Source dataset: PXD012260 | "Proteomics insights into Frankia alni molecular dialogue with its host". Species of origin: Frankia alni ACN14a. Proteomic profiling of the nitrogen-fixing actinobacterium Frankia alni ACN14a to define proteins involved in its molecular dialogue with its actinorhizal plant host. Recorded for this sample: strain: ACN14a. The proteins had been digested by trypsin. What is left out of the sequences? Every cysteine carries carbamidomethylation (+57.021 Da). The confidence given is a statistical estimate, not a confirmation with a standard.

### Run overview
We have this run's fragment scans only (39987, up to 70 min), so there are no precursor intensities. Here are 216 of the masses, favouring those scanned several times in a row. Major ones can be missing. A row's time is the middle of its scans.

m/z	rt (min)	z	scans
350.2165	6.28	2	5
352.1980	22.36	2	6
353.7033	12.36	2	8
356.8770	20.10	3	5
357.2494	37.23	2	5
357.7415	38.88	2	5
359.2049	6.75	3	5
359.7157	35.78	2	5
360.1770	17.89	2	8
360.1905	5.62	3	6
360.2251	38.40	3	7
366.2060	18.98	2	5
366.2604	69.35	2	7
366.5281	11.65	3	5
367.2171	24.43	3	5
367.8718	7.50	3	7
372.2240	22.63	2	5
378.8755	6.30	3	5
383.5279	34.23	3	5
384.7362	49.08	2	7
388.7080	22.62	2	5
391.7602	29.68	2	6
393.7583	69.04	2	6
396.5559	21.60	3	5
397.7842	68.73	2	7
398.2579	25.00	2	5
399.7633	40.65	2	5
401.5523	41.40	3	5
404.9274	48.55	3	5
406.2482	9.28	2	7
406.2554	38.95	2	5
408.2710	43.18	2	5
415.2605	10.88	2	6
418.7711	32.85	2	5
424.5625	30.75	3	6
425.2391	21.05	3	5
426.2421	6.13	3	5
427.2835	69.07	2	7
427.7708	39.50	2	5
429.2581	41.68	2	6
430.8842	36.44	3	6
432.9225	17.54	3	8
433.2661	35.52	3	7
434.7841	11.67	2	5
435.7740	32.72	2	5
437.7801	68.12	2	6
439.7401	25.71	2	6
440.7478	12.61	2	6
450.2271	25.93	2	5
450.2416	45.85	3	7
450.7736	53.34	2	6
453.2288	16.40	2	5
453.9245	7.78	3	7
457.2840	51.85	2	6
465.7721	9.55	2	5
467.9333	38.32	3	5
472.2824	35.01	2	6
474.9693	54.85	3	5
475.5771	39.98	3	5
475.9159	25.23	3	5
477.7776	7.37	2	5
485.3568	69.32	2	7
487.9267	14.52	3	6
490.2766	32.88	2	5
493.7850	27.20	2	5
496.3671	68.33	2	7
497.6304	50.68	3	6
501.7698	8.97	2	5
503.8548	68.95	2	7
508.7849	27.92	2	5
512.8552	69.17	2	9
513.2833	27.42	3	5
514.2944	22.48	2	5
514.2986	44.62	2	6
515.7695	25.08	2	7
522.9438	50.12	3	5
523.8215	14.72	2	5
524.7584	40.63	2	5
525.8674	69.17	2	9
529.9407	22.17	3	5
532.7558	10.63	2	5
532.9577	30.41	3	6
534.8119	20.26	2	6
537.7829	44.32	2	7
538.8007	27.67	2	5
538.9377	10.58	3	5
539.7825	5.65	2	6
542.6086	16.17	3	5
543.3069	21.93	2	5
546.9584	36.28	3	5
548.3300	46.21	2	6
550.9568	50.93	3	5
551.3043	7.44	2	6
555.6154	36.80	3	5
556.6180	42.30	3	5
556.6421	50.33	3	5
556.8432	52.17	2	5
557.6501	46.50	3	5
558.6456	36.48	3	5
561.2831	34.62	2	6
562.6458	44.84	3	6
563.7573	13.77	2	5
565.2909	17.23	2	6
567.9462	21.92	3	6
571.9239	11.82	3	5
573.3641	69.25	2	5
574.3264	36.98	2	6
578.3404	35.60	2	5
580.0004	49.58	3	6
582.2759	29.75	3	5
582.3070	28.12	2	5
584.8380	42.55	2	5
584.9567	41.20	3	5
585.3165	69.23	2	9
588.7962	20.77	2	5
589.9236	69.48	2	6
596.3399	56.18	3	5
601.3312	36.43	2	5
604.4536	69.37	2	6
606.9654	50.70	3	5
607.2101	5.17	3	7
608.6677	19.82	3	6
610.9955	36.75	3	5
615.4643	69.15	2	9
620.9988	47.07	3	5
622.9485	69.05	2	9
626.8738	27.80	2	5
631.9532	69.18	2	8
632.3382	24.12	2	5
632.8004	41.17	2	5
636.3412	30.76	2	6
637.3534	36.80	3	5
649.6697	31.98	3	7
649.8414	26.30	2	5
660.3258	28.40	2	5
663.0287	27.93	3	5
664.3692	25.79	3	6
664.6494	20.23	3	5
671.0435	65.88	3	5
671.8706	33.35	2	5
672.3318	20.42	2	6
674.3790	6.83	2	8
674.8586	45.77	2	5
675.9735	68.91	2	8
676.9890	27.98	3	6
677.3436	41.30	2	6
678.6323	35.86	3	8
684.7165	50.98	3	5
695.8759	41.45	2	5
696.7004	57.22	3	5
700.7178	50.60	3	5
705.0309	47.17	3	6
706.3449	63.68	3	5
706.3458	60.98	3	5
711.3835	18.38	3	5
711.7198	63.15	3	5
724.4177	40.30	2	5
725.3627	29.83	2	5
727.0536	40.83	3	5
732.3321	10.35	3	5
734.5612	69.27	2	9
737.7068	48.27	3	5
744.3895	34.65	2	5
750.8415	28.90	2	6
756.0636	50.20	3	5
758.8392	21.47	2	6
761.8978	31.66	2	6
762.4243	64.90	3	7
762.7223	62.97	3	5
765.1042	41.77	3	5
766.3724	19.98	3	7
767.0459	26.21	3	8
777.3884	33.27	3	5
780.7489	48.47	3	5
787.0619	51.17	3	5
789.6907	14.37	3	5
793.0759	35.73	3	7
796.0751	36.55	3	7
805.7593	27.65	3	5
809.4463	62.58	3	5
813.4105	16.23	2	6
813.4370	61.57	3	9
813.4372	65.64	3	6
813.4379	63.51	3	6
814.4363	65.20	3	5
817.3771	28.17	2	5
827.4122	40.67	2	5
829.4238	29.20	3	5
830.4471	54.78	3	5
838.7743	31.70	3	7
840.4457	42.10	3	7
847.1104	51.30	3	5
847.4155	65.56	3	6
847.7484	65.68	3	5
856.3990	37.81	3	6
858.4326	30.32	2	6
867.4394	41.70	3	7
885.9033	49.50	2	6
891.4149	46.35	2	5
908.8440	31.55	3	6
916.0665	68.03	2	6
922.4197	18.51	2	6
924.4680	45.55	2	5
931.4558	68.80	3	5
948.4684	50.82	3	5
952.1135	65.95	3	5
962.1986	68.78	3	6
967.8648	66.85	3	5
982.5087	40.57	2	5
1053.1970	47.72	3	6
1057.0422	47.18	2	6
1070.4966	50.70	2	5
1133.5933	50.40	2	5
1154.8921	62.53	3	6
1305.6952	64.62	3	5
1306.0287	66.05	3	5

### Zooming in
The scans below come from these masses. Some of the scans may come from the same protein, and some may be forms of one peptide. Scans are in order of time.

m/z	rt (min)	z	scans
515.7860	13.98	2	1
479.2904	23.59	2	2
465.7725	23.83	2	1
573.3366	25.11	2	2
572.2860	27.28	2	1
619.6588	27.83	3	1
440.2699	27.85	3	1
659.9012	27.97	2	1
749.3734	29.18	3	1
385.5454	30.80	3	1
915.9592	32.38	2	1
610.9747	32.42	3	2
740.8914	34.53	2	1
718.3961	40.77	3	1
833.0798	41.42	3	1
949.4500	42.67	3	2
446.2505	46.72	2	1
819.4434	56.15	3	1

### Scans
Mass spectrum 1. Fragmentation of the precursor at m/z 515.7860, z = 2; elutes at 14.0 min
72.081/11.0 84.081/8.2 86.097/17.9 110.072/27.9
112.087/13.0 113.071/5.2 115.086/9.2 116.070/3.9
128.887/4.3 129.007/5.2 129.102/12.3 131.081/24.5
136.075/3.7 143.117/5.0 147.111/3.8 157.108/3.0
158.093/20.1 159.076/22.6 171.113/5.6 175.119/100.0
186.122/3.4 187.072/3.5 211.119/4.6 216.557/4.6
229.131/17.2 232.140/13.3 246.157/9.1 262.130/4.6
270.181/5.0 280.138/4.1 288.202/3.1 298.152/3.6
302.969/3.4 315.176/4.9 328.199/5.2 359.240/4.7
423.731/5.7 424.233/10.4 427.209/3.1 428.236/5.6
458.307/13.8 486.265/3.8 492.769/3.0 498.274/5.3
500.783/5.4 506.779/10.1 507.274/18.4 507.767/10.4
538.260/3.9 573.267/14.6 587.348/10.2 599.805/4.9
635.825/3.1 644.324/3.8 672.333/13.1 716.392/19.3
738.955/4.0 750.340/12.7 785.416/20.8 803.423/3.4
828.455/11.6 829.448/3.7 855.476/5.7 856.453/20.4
What it could be:
  SAREEVLAR (very high, 99%)
Protein: LUD domain-containing protein (FRAAL3347, Q0RKG7)
Fragment annotation: 175.119 is y1, 131.081 is a2, 159.076 is b2, 785.416 is b7, 856.453 is b8, 158.093 is y1-NH3, 716.392 is y6, 507.274 is precursor-NH3++, 86.097 is imm. L/I, 229.131 is y2-NH3, 573.267 is b5, 458.307 is y4, 672.333 is b6, 112.087 is imm. R-NH3, 828.455 is a8, 72.081 is imm. V, 587.348 is y5, 506.779 is precursor-H2O++, 246.157 is y2, 855.476 is y7-NH3, 428.236 is y7-NH3++, 315.176 is b3, 359.240 is y3, 298.152 is b3-NH3, 157.108 is y1-H2O

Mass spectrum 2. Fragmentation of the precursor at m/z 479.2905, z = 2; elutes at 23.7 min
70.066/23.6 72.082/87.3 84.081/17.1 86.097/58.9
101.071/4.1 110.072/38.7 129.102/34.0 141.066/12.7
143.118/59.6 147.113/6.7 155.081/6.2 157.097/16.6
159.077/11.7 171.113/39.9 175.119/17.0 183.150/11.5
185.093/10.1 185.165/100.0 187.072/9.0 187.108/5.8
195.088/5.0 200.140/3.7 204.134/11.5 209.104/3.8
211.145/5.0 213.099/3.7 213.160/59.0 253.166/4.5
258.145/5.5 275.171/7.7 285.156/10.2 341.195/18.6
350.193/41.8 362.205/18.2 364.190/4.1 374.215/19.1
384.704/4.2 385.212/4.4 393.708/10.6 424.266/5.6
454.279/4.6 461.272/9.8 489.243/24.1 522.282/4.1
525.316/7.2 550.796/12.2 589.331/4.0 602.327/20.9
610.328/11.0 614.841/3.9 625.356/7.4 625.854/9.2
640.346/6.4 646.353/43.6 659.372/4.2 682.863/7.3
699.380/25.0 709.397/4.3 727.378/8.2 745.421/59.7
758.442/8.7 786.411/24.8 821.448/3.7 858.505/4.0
What it could be:
  VLVGQVSGAK (very high, 99%)
Protein: SCP2 domain-containing protein (FRAAL5608, Q0RE70)
Fragment annotation: 185.165 is a2, 72.082 is imm. V, 745.421 is y8, 213.160 is b2, 86.097 is imm. L/I, 646.353 is y7, 129.102 is y1-H2O, 362.205 is y4, 84.081 is imm. K-NH3, 157.097 is internal VG, 285.156 is internal VGQ, 461.272 is y5, 275.171 is y3, 147.113 is y1, 187.108 is internal VS, 258.145 is y3-NH3, 101.071 is imm. Q, 858.505 is y9, 589.331 is y6, 200.140 is y2-H2O
Looks chimeric with: AVSPLDAQR [z=2] - 171.113 is b2, 175.119 is y1, 374.215 is y3, 489.243 is y4, 602.327 is y5, 699.380 is y6, 786.411 is y7

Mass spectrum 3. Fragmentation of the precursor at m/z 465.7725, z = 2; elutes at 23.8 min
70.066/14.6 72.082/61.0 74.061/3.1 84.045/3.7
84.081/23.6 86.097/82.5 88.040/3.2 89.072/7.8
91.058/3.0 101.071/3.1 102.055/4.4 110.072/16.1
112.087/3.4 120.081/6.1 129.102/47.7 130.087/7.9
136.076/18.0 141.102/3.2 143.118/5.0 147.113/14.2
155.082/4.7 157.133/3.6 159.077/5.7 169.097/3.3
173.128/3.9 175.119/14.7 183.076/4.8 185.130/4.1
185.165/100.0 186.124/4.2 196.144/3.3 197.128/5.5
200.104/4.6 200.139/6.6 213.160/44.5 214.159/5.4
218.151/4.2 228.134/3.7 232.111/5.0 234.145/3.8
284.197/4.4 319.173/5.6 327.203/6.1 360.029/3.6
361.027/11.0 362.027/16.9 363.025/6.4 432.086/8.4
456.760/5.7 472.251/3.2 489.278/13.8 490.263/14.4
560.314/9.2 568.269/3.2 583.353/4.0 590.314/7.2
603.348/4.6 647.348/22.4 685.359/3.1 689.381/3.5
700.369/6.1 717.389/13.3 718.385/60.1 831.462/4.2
What it could be:
  VLASAGIGSR (very high, 99%)
Protein: Pseudouridine synthase (rluB, Q0RNI8)
Fragment annotation: 185.165 is a2, 86.097 is imm. L/I, 72.082 is imm. V, 718.385 is y8, 213.160 is b2, 647.348 is y7, 175.119 is y1, 489.278 is y5, 560.314 is y6, 700.369 is y8-H2O, 159.077 is internal AS, 319.173 is y3, 284.197 is b3, 831.462 is y9, 185.130 is internal LA, 228.134 is internal GIG, 157.133 is internal LA-CO, 112.087 is imm. R-NH3, 472.251 is y5-NH3

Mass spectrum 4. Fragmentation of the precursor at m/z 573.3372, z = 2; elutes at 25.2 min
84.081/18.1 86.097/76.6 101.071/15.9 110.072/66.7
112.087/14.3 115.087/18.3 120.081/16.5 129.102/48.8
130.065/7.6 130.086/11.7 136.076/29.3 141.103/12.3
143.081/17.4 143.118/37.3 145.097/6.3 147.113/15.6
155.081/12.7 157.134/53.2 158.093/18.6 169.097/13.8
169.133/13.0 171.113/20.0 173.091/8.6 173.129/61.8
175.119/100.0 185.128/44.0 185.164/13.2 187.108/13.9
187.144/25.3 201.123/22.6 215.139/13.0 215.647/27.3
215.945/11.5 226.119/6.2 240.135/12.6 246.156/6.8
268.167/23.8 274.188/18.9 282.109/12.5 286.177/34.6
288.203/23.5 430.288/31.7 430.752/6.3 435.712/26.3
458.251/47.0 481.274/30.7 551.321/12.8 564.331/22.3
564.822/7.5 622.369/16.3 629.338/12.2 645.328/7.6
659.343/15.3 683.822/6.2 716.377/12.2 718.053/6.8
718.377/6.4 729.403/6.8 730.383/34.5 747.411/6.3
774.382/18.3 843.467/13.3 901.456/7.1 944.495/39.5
What it could be:
  ALTITTDRVR (very high, 99%)
Protein: SCP2 domain-containing protein (FRAAL5608, Q0RE70)
Fragment annotation: 175.119 is y1, 86.097 is imm. L/I, 157.134 is a2, 185.128 is b2, 286.177 is b3, 730.383 is y6-NH3, 430.288 is y3, 481.274 is y8++, 268.167 is b3-H2O, 564.331 is precursor-H2O++, 274.188 is y2, 158.093 is y1-NH3, 112.087 is imm. R-NH3, 843.467 is y7-NH3, 716.377 is b7, 629.338 is y5-NH3, 564.822 is precursor-NH3++, 729.403 is y6-H2O, 430.752 is y7++, 747.411 is y6

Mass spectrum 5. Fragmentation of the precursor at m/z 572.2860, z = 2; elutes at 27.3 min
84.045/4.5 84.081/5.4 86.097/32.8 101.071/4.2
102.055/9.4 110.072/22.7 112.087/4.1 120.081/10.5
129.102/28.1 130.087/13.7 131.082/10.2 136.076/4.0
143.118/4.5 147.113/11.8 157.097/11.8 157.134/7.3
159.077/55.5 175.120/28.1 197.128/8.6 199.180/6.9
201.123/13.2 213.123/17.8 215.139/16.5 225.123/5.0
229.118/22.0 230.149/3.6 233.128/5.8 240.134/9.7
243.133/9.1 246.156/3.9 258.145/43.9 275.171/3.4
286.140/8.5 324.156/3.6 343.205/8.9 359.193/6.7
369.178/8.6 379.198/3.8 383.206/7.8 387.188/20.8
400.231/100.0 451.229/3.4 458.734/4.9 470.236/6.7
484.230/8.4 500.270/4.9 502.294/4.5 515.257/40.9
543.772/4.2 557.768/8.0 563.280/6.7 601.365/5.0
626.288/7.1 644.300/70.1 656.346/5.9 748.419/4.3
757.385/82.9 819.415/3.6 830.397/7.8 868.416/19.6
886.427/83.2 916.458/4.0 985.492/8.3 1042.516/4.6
What it could be:
  TGVELEDGPAR (very high, 99%)
Protein: Pseudouridine synthase (rluB, Q0RNI8)
Fragment annotation: 400.231 is y4, 886.427 is y8, 757.385 is y7, 644.300 is y6, 159.077 is b2, 258.145 is b3, 515.257 is y5, 86.097 is imm. L/I, 129.102 is internal GV-CO, 175.120 is y1, 229.118 is internal VE, 387.188 is b4, 868.416 is y8-H2O, 215.139 is internal EL-CO, 201.123 is internal VE-CO, 157.097 is internal GV, 131.082 is a2, 240.134 is b3-H2O, 102.055 is imm. E, 243.133 is internal EL, 343.205 is y3, 369.178 is b4-H2O, 286.140 is internal GVE, 985.492 is y9, 383.206 is y4-NH3, 626.288 is y6-H2O, 359.193 is a4, 563.280 is precursor-H2O++, 225.123 is internal EL-H2O, 500.270 is b5, 1042.516 is y10, 84.045 is imm. E-H2O, 112.087 is imm. R-NH3, 246.156 is y2, 379.198 is y7++, 230.149 is a3

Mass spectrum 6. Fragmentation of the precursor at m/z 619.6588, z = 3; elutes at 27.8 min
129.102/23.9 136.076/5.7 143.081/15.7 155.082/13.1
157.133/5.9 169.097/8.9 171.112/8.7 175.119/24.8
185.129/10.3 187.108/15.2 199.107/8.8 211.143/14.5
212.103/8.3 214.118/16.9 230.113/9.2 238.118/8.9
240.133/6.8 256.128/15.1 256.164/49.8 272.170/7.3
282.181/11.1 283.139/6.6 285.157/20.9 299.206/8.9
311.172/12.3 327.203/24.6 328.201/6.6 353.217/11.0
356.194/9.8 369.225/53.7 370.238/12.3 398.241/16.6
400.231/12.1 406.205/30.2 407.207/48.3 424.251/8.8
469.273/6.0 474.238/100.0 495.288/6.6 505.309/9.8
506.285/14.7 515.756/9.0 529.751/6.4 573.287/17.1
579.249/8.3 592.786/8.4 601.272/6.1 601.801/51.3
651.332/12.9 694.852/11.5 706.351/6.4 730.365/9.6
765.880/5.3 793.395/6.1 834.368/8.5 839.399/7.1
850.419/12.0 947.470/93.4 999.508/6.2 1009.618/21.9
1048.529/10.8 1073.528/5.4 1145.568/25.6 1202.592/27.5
What it could be:
  AALAAASVGPTPGSAEHPPR (very high, 99%)
Protein: LUD domain-containing protein (FRAAL3347, Q0RKG7)
Fragment annotation: 474.238 is y9++, 947.470 is y9, 369.225 is y3, 601.801 is y12++, 256.164 is b3, 1202.592 is y12, 1145.568 is y11, 175.119 is y1, 327.203 is b4, 573.287 is y11++, 214.118 is internal AAA, 398.241 is b5, 143.081 is b2, 187.108 is internal SV, 256.128 is internal GPT, 506.285 is y4, 155.082 is internal GP, 651.332 is y13++, 850.419 is y8, 694.852 is y14++, 1048.529 is y10, 185.129 is internal AL, 730.365 is y15++, 230.113 is internal AAS, 515.756 is y10-H2O++, 169.097 is internal SV-H2O, 238.118 is internal GPT-H2O, 299.206 is a4, 199.107 is internal PT, 171.112 is internal PT-CO, 592.786 is y12-H2O++, 212.103 is internal AAS-H2O, 579.249 is internal PGSAEH, 272.170 is y2, 793.395 is y7, 469.273 is b6, 157.133 is internal AL-CO, 765.880 is y16++

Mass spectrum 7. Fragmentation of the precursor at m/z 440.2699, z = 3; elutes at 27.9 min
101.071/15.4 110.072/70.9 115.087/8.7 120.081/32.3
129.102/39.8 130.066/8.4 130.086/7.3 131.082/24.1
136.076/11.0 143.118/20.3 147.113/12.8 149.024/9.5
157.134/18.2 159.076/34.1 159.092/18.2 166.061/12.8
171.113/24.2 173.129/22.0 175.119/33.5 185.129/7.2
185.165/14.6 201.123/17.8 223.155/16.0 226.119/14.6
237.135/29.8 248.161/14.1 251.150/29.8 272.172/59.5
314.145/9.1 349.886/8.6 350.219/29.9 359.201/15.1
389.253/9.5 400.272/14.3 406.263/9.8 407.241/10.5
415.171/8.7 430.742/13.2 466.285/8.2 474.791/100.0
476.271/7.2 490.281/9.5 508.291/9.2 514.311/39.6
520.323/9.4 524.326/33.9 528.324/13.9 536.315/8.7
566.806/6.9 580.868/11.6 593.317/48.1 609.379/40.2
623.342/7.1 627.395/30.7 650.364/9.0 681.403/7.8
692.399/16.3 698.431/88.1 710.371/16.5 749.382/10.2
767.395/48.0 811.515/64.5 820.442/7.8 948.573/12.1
What it could be:
  TGLVHLALNKPR (very high, 99%)
Protein: Pseudouridine synthase (rluB, Q0RNI8)
Fragment annotation: 474.791 is y8++, 698.431 is y6, 110.072 is imm. H, 811.515 is y7, 272.172 is y2, 609.379 is y11++, 514.311 is y4, 159.076 is b2, 524.326 is b10++, 175.119 is y1, 627.395 is y5, 350.219 is internal LVH, 237.135 is internal VH, 251.150 is internal HL, 131.082 is a2, 157.134 is internal LA-CO, 223.155 is internal HL-CO, 400.272 is y3, 948.573 is y8, 580.868 is y10++, 407.241 is internal GLVH, 406.263 is y7++, 490.281 is b5-H2O, 508.291 is b5, 349.886 is y9+++, 681.403 is y6-NH3, 185.129 is internal LA
Looks chimeric with: IGSFVETK [z=2] - 147.113 is y1, 171.113 is b2, 248.161 is y2, 476.271 is y4, 623.342 is y5, 710.371 is y6, 767.395 is y7

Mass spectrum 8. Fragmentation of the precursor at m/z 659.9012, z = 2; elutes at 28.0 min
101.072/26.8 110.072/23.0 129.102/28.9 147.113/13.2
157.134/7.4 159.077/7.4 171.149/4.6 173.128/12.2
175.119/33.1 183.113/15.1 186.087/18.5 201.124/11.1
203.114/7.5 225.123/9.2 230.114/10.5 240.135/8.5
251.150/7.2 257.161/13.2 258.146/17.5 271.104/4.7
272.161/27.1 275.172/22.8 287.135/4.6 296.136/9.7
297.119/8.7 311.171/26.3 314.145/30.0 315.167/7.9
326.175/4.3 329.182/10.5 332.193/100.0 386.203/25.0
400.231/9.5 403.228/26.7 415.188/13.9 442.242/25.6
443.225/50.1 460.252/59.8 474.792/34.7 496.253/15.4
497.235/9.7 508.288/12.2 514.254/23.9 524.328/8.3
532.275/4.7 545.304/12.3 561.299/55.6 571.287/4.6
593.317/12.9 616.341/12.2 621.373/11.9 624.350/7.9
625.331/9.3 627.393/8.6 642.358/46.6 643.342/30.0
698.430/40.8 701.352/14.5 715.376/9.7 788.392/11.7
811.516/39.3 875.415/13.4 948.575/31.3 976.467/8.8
Same neutral mass as scan 7, in a different charge state and at about the same time. Shared peaks include that scan's b2, b5, y1, y5, y6, y7, y8 and y8++.
What it could be:
  TGLVHLALNKPR (very high, 99%)
Protein: Pseudouridine synthase (rluB, Q0RNI8)
Fragment annotation: 698.430 is y6, 811.516 is y7, 474.792 is y8++, 175.119 is y1, 948.575 is y8, 272.161 is b3, 110.072 is imm. H, 508.288 is b5, 621.373 is b6, 627.393 is y5, 159.077 is b2

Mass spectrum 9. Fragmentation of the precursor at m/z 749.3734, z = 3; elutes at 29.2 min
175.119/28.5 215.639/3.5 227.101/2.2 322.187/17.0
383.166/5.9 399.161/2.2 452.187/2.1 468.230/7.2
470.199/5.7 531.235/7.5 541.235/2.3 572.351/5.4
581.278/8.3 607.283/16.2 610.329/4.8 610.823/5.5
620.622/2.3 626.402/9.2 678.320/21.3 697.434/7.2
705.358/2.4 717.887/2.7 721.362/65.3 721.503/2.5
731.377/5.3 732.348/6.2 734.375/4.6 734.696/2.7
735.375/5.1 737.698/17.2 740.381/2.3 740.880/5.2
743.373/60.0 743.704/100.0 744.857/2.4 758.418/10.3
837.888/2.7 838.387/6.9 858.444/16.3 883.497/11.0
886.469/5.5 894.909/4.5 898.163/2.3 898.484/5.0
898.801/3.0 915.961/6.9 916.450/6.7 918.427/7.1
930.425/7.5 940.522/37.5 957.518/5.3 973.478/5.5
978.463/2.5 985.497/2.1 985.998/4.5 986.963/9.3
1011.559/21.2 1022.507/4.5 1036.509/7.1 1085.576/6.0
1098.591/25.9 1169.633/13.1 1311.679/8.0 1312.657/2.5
What it could be:
  QMRDTFRPEQAQGENALVR (very high, 99%)
Protein: SCP2 domain-containing protein (FRAAL5608, Q0RE70)
Fragment annotation: 743.704 is precursor-NH3+++, 743.373 is precursor-H2O+++, 175.119 is y1, 858.444 is y15++, 758.418 is y7, 986.963 is b17++, 581.278 is b9++, 1311.679 is y12, 531.235 is b4, 930.425 is b16++, 468.230 is b7++, 1036.509 is b18++, 918.427 is b7-NH3, 915.961 is y16++, 1085.576 is y10, 886.469 is y8, 572.351 is y5, 957.518 is y9, 734.375 is y13++, 894.909 is b15++, 985.998 is y17-NH3++ iso1, 837.888 is b14++, 978.463 is b17-NH3++, 744.857 is b12++, 227.101 is internal PE, 985.497 is y17-NH3++
Looks chimeric with: GSGGAASAGGEAPALVAR [z=2] - 626.402 is y6, 697.434 is y7, 883.497 is y9, 940.522 is y10, 1011.559 is y11, 1098.591 is y12, 1169.633 is y13

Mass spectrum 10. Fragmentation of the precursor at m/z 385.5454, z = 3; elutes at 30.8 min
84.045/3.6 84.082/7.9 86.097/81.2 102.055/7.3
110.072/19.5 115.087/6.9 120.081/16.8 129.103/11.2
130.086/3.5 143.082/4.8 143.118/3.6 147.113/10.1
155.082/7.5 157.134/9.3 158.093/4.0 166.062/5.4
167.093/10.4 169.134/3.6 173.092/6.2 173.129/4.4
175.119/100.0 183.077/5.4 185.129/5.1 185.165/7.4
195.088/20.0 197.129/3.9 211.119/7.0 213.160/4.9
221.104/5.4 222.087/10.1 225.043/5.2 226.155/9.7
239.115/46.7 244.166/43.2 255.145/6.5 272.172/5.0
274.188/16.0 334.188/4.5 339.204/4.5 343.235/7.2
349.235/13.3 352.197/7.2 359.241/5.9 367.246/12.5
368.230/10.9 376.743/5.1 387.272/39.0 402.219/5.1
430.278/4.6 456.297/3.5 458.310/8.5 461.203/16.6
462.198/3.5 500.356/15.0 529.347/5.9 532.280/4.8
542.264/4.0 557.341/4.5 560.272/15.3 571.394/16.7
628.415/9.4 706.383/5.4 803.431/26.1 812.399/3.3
What it could be:
  LTHPSFEVPK (very high, 99%)
Protein: Pseudouridine synthase (rluB, Q0RNI8)
Fragment annotation: 86.097 is imm. L/I, 244.166 is y2, 803.431 is y7, 110.072 is imm. H, 120.081 is imm. F, 461.203 is internal PSFE, 560.272 is internal PSFEV, 129.103 is y1-H2O, 147.113 is y1, 226.155 is y2-H2O, 84.082 is imm. K-NH3, 102.055 is imm. E, 343.235 is y3, 352.197 is b3, 706.383 is y6, 402.219 is y7++, 334.188 is b3-H2O, 197.129 is b2-H2O, 84.045 is imm. E-H2O, 130.086 is y1-NH3, 812.399 is b7

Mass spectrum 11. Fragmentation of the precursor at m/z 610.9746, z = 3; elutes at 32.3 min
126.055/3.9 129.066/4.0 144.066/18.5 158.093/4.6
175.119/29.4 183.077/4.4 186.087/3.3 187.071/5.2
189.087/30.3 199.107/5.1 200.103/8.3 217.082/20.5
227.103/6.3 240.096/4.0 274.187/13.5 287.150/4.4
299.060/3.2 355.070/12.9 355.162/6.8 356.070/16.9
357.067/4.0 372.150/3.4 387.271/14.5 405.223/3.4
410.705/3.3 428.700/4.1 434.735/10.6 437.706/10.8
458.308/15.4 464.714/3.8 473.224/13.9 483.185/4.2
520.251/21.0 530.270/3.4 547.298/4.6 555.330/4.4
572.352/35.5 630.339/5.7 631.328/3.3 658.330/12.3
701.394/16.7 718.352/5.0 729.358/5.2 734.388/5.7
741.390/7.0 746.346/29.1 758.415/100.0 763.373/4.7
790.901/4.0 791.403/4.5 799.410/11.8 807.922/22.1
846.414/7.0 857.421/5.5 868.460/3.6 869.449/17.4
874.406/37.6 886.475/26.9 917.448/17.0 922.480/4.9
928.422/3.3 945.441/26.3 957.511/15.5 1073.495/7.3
Against scan 9, the neutral mass is about 415.20 Da lighter. Shared peaks include that scan's y1, y5, y7, y8, y9 and y13++.
What it could be:
  DTFRPEQAQGENALVR (very high, 99%)
Protein: SCP2 domain-containing protein (FRAAL5608, Q0RE70)
Fragment annotation: 758.415 is y7, 874.406 is b7, 572.352 is y5, 189.087 is a2, 175.119 is y1, 746.346 is b6, 886.475 is y8, 945.441 is b8, 807.922 is y14++, 520.251 is b4, 217.082 is b2, 869.449 is y8-NH3, 917.448 is a8, 701.394 is y6, 957.511 is y9, 458.308 is y4, 387.271 is y3, 473.224 is b8++, 274.187 is y2, 799.410 is y14-NH3++, 437.706 is b7++, 434.735 is y8-H2O++, 200.103 is internal QA, 1073.495 is b9, 846.414 is a7, 741.390 is y7-NH3, 355.162 is internal PEQ, 227.103 is internal PE, 734.388 is y13++, 187.071 is internal GE, 199.107 is internal PE-CO, 718.352 is a6, 158.093 is y1-NH3, 555.330 is y5-NH3, 428.700 is b7-H2O++, 464.714 is b8-NH3++, 868.460 is y8-H2O, 405.223 is internal TFR, 530.270 is internal FRPE, 372.150 is internal GENA, 928.422 is b8-NH3, 186.087 is internal QG

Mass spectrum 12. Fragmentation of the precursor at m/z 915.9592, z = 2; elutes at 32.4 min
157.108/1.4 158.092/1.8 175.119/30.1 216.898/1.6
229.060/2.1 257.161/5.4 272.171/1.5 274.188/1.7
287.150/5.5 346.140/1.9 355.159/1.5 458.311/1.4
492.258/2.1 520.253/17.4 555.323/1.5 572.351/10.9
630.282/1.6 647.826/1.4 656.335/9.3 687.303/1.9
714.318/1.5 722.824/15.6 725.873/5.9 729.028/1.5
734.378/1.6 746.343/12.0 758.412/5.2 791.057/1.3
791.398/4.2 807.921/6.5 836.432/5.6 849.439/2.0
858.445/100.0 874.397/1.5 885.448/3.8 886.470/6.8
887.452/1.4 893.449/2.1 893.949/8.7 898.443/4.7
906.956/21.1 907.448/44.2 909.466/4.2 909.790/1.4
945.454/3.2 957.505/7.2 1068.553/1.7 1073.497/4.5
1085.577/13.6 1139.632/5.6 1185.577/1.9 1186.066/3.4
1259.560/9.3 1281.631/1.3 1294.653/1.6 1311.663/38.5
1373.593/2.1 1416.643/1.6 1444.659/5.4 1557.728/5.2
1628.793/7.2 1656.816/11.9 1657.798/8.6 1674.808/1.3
The same neutral mass as scan 11, in a different charge state and at about the same time. Recurring here: that scan's y2, y4, y5, y7, y8, y9, y13++ and y14++.
What it could be:
  DTFRPEQAQGENALVR (very high, 99%)
Protein: SCP2 domain-containing protein (FRAAL5608, Q0RE70)
Fragment annotation: 858.445 is y15++, 907.448 is precursor-NH3++, 1311.663 is y12, 175.119 is y1, 906.956 is precursor-H2O++, 520.253 is b4, 722.824 is b13++, 1085.577 is y10, 746.343 is b6, 1656.816 is b15, 572.351 is y5, 656.335 is y12++, 1259.560 is b11, 1628.793 is a15, 957.505 is y9, 886.470 is y8, 807.921 is y14++, 725.873 is y13-NH3++, 1444.659 is b13, 257.161 is y2-NH3, 1557.728 is b14, 758.412 is y7, 1073.497 is b9, 945.454 is b8, 492.258 is a4, 1373.593 is b12, 849.439 is y15-H2O++, 346.140 is b3-H2O, 687.303 is b12++, 158.092 is y1-NH3, 274.188 is y2, 1068.553 is y10-NH3, 1294.653 is y12-NH3, 1416.643 is a13, 734.378 is y13++, 630.282 is b11++, 355.159 is internal PEQ, 874.397 is b7, 714.318 is b13-NH3++, 555.323 is y5-NH3, 157.108 is y1-H2O, 647.826 is y12-NH3++, 458.311 is y4

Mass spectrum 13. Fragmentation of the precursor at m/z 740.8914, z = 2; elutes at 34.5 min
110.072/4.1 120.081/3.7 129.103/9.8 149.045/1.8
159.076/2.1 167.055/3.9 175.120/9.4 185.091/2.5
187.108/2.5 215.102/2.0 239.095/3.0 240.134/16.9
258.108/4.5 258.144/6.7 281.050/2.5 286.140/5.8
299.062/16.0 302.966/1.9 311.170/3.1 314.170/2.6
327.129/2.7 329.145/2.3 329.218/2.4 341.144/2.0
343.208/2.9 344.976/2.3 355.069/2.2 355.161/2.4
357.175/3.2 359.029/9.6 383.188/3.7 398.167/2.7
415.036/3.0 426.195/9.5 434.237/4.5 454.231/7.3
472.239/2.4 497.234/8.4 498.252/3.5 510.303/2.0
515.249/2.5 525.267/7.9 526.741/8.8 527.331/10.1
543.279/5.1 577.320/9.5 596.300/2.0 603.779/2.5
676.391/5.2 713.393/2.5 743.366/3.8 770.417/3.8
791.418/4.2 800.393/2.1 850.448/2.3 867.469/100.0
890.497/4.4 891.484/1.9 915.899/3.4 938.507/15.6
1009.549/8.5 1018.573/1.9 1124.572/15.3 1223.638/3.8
What it could be:
  ASVVDAAPGGEPAAIR (very high, 99%)
Protein: LUD domain-containing protein (FRAAL3347, Q0RKG7)
Fragment annotation: 867.469 is y9, 240.134 is b3-H2O, 938.507 is y10, 1124.572 is y12, 527.331 is y5, 175.120 is y1, 1009.549 is y11, 525.267 is b6-H2O, 454.231 is b5-H2O, 258.144 is b3, 286.140 is internal VDA, 543.279 is b6, 258.108 is internal DAA, 434.237 is y9++, 770.417 is y8, 1223.638 is y13, 357.175 is internal VDAA, 314.170 is internal VVD, 713.393 is y7, 187.108 is internal SV, 472.239 is b5, 355.161 is internal DAAP, 850.448 is y9-NH3, 159.076 is b2, 596.300 is b7-H2O, 215.102 is internal VD, 341.144 is internal PGGE, 510.303 is y5-NH3

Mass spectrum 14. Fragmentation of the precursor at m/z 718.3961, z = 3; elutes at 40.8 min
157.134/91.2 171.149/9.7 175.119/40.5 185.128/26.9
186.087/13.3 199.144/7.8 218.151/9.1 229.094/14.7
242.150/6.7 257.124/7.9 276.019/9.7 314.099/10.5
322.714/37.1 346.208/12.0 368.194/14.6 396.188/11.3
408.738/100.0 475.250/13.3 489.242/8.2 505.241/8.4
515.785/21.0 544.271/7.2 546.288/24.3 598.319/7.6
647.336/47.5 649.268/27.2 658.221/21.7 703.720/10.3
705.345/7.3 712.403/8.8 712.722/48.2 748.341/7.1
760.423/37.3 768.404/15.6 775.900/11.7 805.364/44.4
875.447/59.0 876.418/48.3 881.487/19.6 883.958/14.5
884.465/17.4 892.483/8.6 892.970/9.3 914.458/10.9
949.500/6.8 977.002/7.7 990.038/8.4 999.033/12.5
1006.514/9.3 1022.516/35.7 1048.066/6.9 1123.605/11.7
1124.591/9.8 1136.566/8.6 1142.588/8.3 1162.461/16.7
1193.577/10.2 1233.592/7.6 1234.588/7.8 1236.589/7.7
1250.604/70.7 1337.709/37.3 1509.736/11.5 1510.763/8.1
What it could be:
  RVNPETAIIEVDGDRIVTR (very high, 99%)
Protein: Pseudouridine synthase (rluB, Q0RNI8)
Fragment annotation: 408.738 is y7++, 712.722 is precursor-NH3+++, 175.119 is y1, 1337.709 is b12, 322.714 is y5++, 515.785 is y9++, 881.487 is b8, 884.465 is y16-NH3++ iso1, 768.404 is b7, 883.958 is y16-NH3++, 999.033 is y18++, 1123.605 is b10, 1509.736 is b14, 914.458 is y8-NH3, 712.403 is precursor-H2O+++, 892.483 is y16++, 990.038 is b18++, 1142.588 is y10-NH3, 949.500 is y17++
Looks chimeric with: AIGGNFDLTAEQAK [z=2] - 185.128 is b2, 218.151 is y2, 242.150 is b3, 346.208 is y3, 475.250 is y4, 546.288 is y5, 647.336 is y6, 760.423 is y7, 875.447 is y8, 1022.516 is y9, 1193.577 is y11, 1250.604 is y12

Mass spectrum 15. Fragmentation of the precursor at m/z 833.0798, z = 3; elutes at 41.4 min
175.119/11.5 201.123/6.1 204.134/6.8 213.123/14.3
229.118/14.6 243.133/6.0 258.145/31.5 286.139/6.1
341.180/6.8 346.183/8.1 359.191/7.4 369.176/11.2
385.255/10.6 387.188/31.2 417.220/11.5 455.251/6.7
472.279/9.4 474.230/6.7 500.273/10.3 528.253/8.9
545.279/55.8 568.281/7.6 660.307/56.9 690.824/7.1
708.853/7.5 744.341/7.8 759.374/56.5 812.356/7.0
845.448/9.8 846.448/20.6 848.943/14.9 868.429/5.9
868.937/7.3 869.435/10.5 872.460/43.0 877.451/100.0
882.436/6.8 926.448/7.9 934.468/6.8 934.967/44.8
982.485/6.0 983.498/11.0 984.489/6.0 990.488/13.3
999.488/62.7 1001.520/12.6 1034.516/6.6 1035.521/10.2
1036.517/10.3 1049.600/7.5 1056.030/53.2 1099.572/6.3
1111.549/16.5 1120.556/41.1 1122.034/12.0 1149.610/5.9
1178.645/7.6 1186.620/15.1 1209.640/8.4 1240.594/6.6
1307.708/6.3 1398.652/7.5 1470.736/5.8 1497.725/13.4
Against scan 5, the neutral mass is about 1353.66 Da heavier. Recurring here: that scan's b3, b4, b5 and y1. Moved by the same mass, divided by the ion's charge: scan 5's y7++ to 1056.030 (y20++ here).
What it could be:
  TGVELEDGPARADSVQLVDQANGR (very high, 99%)
Protein: Pseudouridine synthase (rluB, Q0RNI8)
Fragment annotation: 877.451 is y17++, 999.488 is y19++, 660.307 is y6, 759.374 is y7, 545.279 is y5, 1056.030 is y20++, 934.967 is y18++, 872.460 is y8, 1120.556 is y21++, 258.145 is b3, 387.188 is b4, 1111.549 is y21-H2O++, 1186.620 is y11, 848.943 is y16++, 229.118 is internal VE, 1497.725 is b15, 990.488 is y19-H2O++, 417.220 is y4, 175.119 is y1, 369.176 is b4-H2O, 983.498 is y9-NH3, 869.435 is y17-NH3++ iso1, 500.273 is b5, 472.279 is a5, 528.253 is y5-NH3, 346.183 is y3, 926.448 is y18-NH3++, 744.341 is b7, 1398.652 is b14, 359.191 is a4, 868.937 is y17-NH3++, 690.824 is b14-H2O++, 201.123 is internal VE-CO, 286.139 is internal GVE, 243.133 is internal EL

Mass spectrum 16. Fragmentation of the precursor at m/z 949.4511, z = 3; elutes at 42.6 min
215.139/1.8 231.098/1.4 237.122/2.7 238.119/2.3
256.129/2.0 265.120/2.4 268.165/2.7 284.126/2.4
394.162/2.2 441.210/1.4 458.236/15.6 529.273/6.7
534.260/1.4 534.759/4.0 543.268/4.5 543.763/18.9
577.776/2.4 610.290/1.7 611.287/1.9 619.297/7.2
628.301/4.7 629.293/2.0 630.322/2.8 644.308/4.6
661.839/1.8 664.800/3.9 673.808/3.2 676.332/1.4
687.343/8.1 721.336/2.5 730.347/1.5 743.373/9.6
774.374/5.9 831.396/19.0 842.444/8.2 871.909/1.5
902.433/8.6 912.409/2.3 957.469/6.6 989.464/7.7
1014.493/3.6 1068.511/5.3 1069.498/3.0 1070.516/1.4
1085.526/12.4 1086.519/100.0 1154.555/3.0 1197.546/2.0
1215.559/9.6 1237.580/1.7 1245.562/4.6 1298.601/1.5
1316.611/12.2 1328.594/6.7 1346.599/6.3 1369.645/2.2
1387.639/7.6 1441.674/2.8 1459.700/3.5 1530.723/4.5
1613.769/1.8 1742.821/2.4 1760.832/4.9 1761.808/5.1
What it could be:
  TYELHVVDGACTLATEPSAGSGTAPADR (very high, 99%)
Protein: SCP2 domain-containing protein (FRAAL5608, Q0RE70)
Fragment annotation: 1086.519 is y12, 831.396 is y9, 543.763 is y12++, 458.236 is y4, 1085.526 is b10, 1316.611 is y14, 1215.559 is y13, 743.373 is b6, 902.433 is y10, 842.444 is b7, 687.343 is y7, 989.464 is y11, 1387.639 is y15, 529.273 is y5, 1328.594 is b12-H2O, 957.469 is b8, 1346.599 is b12, 774.374 is y8, 1068.511 is y12-H2O, 1761.808 is y18, 1760.832 is b16, 1245.562 is b11, 644.308 is b5, 543.268 is b10++, 1530.723 is b14, 534.759 is y12-H2O++, 664.800 is b12-H2O++, 1014.493 is b9, 1459.700 is b13, 673.808 is b12++, 1069.498 is y12-NH3, 1441.674 is b13-H2O, 630.322 is y6, 237.122 is a2, 721.336 is b13-H2O++, 1742.821 is b16-H2O, 284.126 is internal PAD, 265.120 is b2, 238.119 is internal PSA-H2O, 1369.645 is y15-H2O, 394.162 is b3, 256.129 is internal PSA, 1197.546 is y13-H2O, 1613.769 is b15-H2O, 215.139 is internal TL, 1298.601 is y14-H2O, 730.347 is b13++, 871.909 is b16-H2O++, 441.210 is y4-NH3, 534.260 is b10-H2O++, 231.098 is internal TE

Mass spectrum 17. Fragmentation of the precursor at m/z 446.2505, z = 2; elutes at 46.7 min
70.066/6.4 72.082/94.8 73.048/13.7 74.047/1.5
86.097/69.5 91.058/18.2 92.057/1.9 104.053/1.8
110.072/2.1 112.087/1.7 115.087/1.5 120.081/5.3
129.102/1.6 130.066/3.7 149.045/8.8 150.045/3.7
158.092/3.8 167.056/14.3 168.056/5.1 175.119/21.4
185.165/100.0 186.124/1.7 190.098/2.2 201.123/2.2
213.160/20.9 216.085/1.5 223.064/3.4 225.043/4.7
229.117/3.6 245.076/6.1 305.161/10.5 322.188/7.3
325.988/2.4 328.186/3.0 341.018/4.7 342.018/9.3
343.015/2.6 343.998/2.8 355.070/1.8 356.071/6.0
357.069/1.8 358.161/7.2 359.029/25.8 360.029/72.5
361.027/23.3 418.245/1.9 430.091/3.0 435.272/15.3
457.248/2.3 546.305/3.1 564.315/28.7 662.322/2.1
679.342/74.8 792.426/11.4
What it could be:
  VLDEIFR (very high, 99%)
Protein: SCP2 domain-containing protein (FRAAL5608, Q0RE70)
Fragment annotation: 185.165 is a2, 72.082 is imm. V, 679.342 is y5, 86.097 is imm. L/I, 564.315 is y4, 175.119 is y1, 213.160 is b2, 435.272 is y3, 792.426 is y6, 305.161 is y2-NH3, 322.188 is y2, 358.161 is internal LDE, 245.076 is internal DE, 120.081 is imm. F, 158.092 is y1-NH3, 229.117 is internal LD, 546.305 is y4-H2O, 328.186 is b3, 201.123 is internal LD-CO, 662.322 is y5-NH3, 418.245 is y3-NH3, 112.087 is imm. R-NH3

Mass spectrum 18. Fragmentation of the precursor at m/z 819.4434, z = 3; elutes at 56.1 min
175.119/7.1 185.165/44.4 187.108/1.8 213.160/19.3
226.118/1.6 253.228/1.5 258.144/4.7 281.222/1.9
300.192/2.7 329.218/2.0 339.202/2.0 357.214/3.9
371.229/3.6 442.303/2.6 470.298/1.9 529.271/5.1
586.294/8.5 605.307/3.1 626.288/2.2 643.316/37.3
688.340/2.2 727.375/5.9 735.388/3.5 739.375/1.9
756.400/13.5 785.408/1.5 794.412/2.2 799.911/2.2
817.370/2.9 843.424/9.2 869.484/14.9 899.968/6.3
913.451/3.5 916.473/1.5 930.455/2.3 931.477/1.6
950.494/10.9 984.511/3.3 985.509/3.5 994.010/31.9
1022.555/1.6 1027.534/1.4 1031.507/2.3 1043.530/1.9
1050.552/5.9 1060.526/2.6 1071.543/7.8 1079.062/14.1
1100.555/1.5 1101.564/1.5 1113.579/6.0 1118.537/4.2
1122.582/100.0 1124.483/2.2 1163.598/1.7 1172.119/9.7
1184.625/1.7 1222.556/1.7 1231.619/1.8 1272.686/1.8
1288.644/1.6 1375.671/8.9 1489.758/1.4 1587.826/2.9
What it could be:
  IVSGLSTLSEREISDLLGGPAGER (high, 90%)
Protein: SCP2 domain-containing protein (FRAAL5608, Q0RE70)
Fragment annotation: 1122.582 is y22++, 185.165 is a2, 643.316 is y7, 994.010 is y19++, 213.160 is b2, 869.484 is y9, 1079.062 is y21++, 756.400 is y8, 950.494 is y18++, 1172.119 is y23++, 843.424 is y16++, 586.294 is y6, 1071.543 is y11, 175.119 is y1, 899.968 is y17++, 1113.579 is y22-H2O++, 1050.552 is y20++, 529.271 is y5, 258.144 is internal SGL, 357.214 is b4, 735.388 is y14++, 985.509 is y10 iso1, 984.511 is y10, 1587.826 is b15, 300.192 is b3, 442.303 is a5, 794.412 is b15++, 626.288 is y7-NH3, 799.911 is y15++, 339.202 is b4-H2O, 329.218 is a4, 470.298 is b5, 739.375 is y8-NH3, 1272.686 is b12, 187.108 is internal VS, 1163.598 is y23-NH3++, 1184.625 is y12, 226.118 is internal GPA, 785.408 is b15-H2O++

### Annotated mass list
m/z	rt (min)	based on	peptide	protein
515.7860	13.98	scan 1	SAREEVLAR	LUD domain-containing protein (Q0RKG7)
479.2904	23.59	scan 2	VLVGQVSGAK	SCP2 domain-containing protein (Q0RE70)
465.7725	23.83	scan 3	VLASAGIGSR	rluB
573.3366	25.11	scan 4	ALTITTDRVR	SCP2 domain-containing protein (Q0RE70)
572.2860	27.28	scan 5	TGVELEDGPAR	rluB
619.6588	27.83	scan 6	AALAAASVGPTPGSAEHPPR	LUD domain-containing protein (Q0RKG7)
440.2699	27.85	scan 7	TGLVHLALNKPR	rluB
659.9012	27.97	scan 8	TGLVHLALNKPR	rluB
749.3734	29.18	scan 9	QMRDTFRPEQAQGENALVR	SCP2 domain-containing protein (Q0RE70)
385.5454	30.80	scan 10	LTHPSFEVPK	rluB
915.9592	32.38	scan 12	DTFRPEQAQGENALVR	SCP2 domain-containing protein (Q0RE70)
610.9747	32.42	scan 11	DTFRPEQAQGENALVR	SCP2 domain-containing protein (Q0RE70)
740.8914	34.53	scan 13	ASVVDAAPGGEPAAIR	LUD domain-containing protein (Q0RKG7)
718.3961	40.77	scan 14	RVNPETAIIEVDGDRIVTR	rluB
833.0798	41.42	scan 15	TGVELEDGPARADSVQLVDQANGR	rluB
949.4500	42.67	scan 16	TYELHVVDGACTLATEPSAGSGTAPADR	SCP2 domain-containing protein (Q0RE70)
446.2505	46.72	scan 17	VLDEIFR	SCP2 domain-containing protein (Q0RE70)
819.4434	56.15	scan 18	IVSGLSTLSEREISDLLGGPAGER	SCP2 domain-containing protein (Q0RE70)

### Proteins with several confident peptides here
- Scans 1, 6 and 13: 3 peptides of LUD domain-containing protein (FRAAL3347, Q0RKG7). These scans cover residues 2-10 and 67-102 of its 273 residues.
- Scans 2, 4, 9, 11, 12, 16, 17 and 18: 7 peptides of SCP2 domain-containing protein (FRAAL5608, Q0RE70). These scans cover residues 15-64, 77-114 and 118-127 of its 156 residues.
- Scans 3, 5, 7, 8, 10, 14 and 15: 6 peptides of Pseudouridine synthase (rluB, Q0RNI8). These scans cover residues 20-29, 54-84, 138-147 and 167-190 of its 254 residues.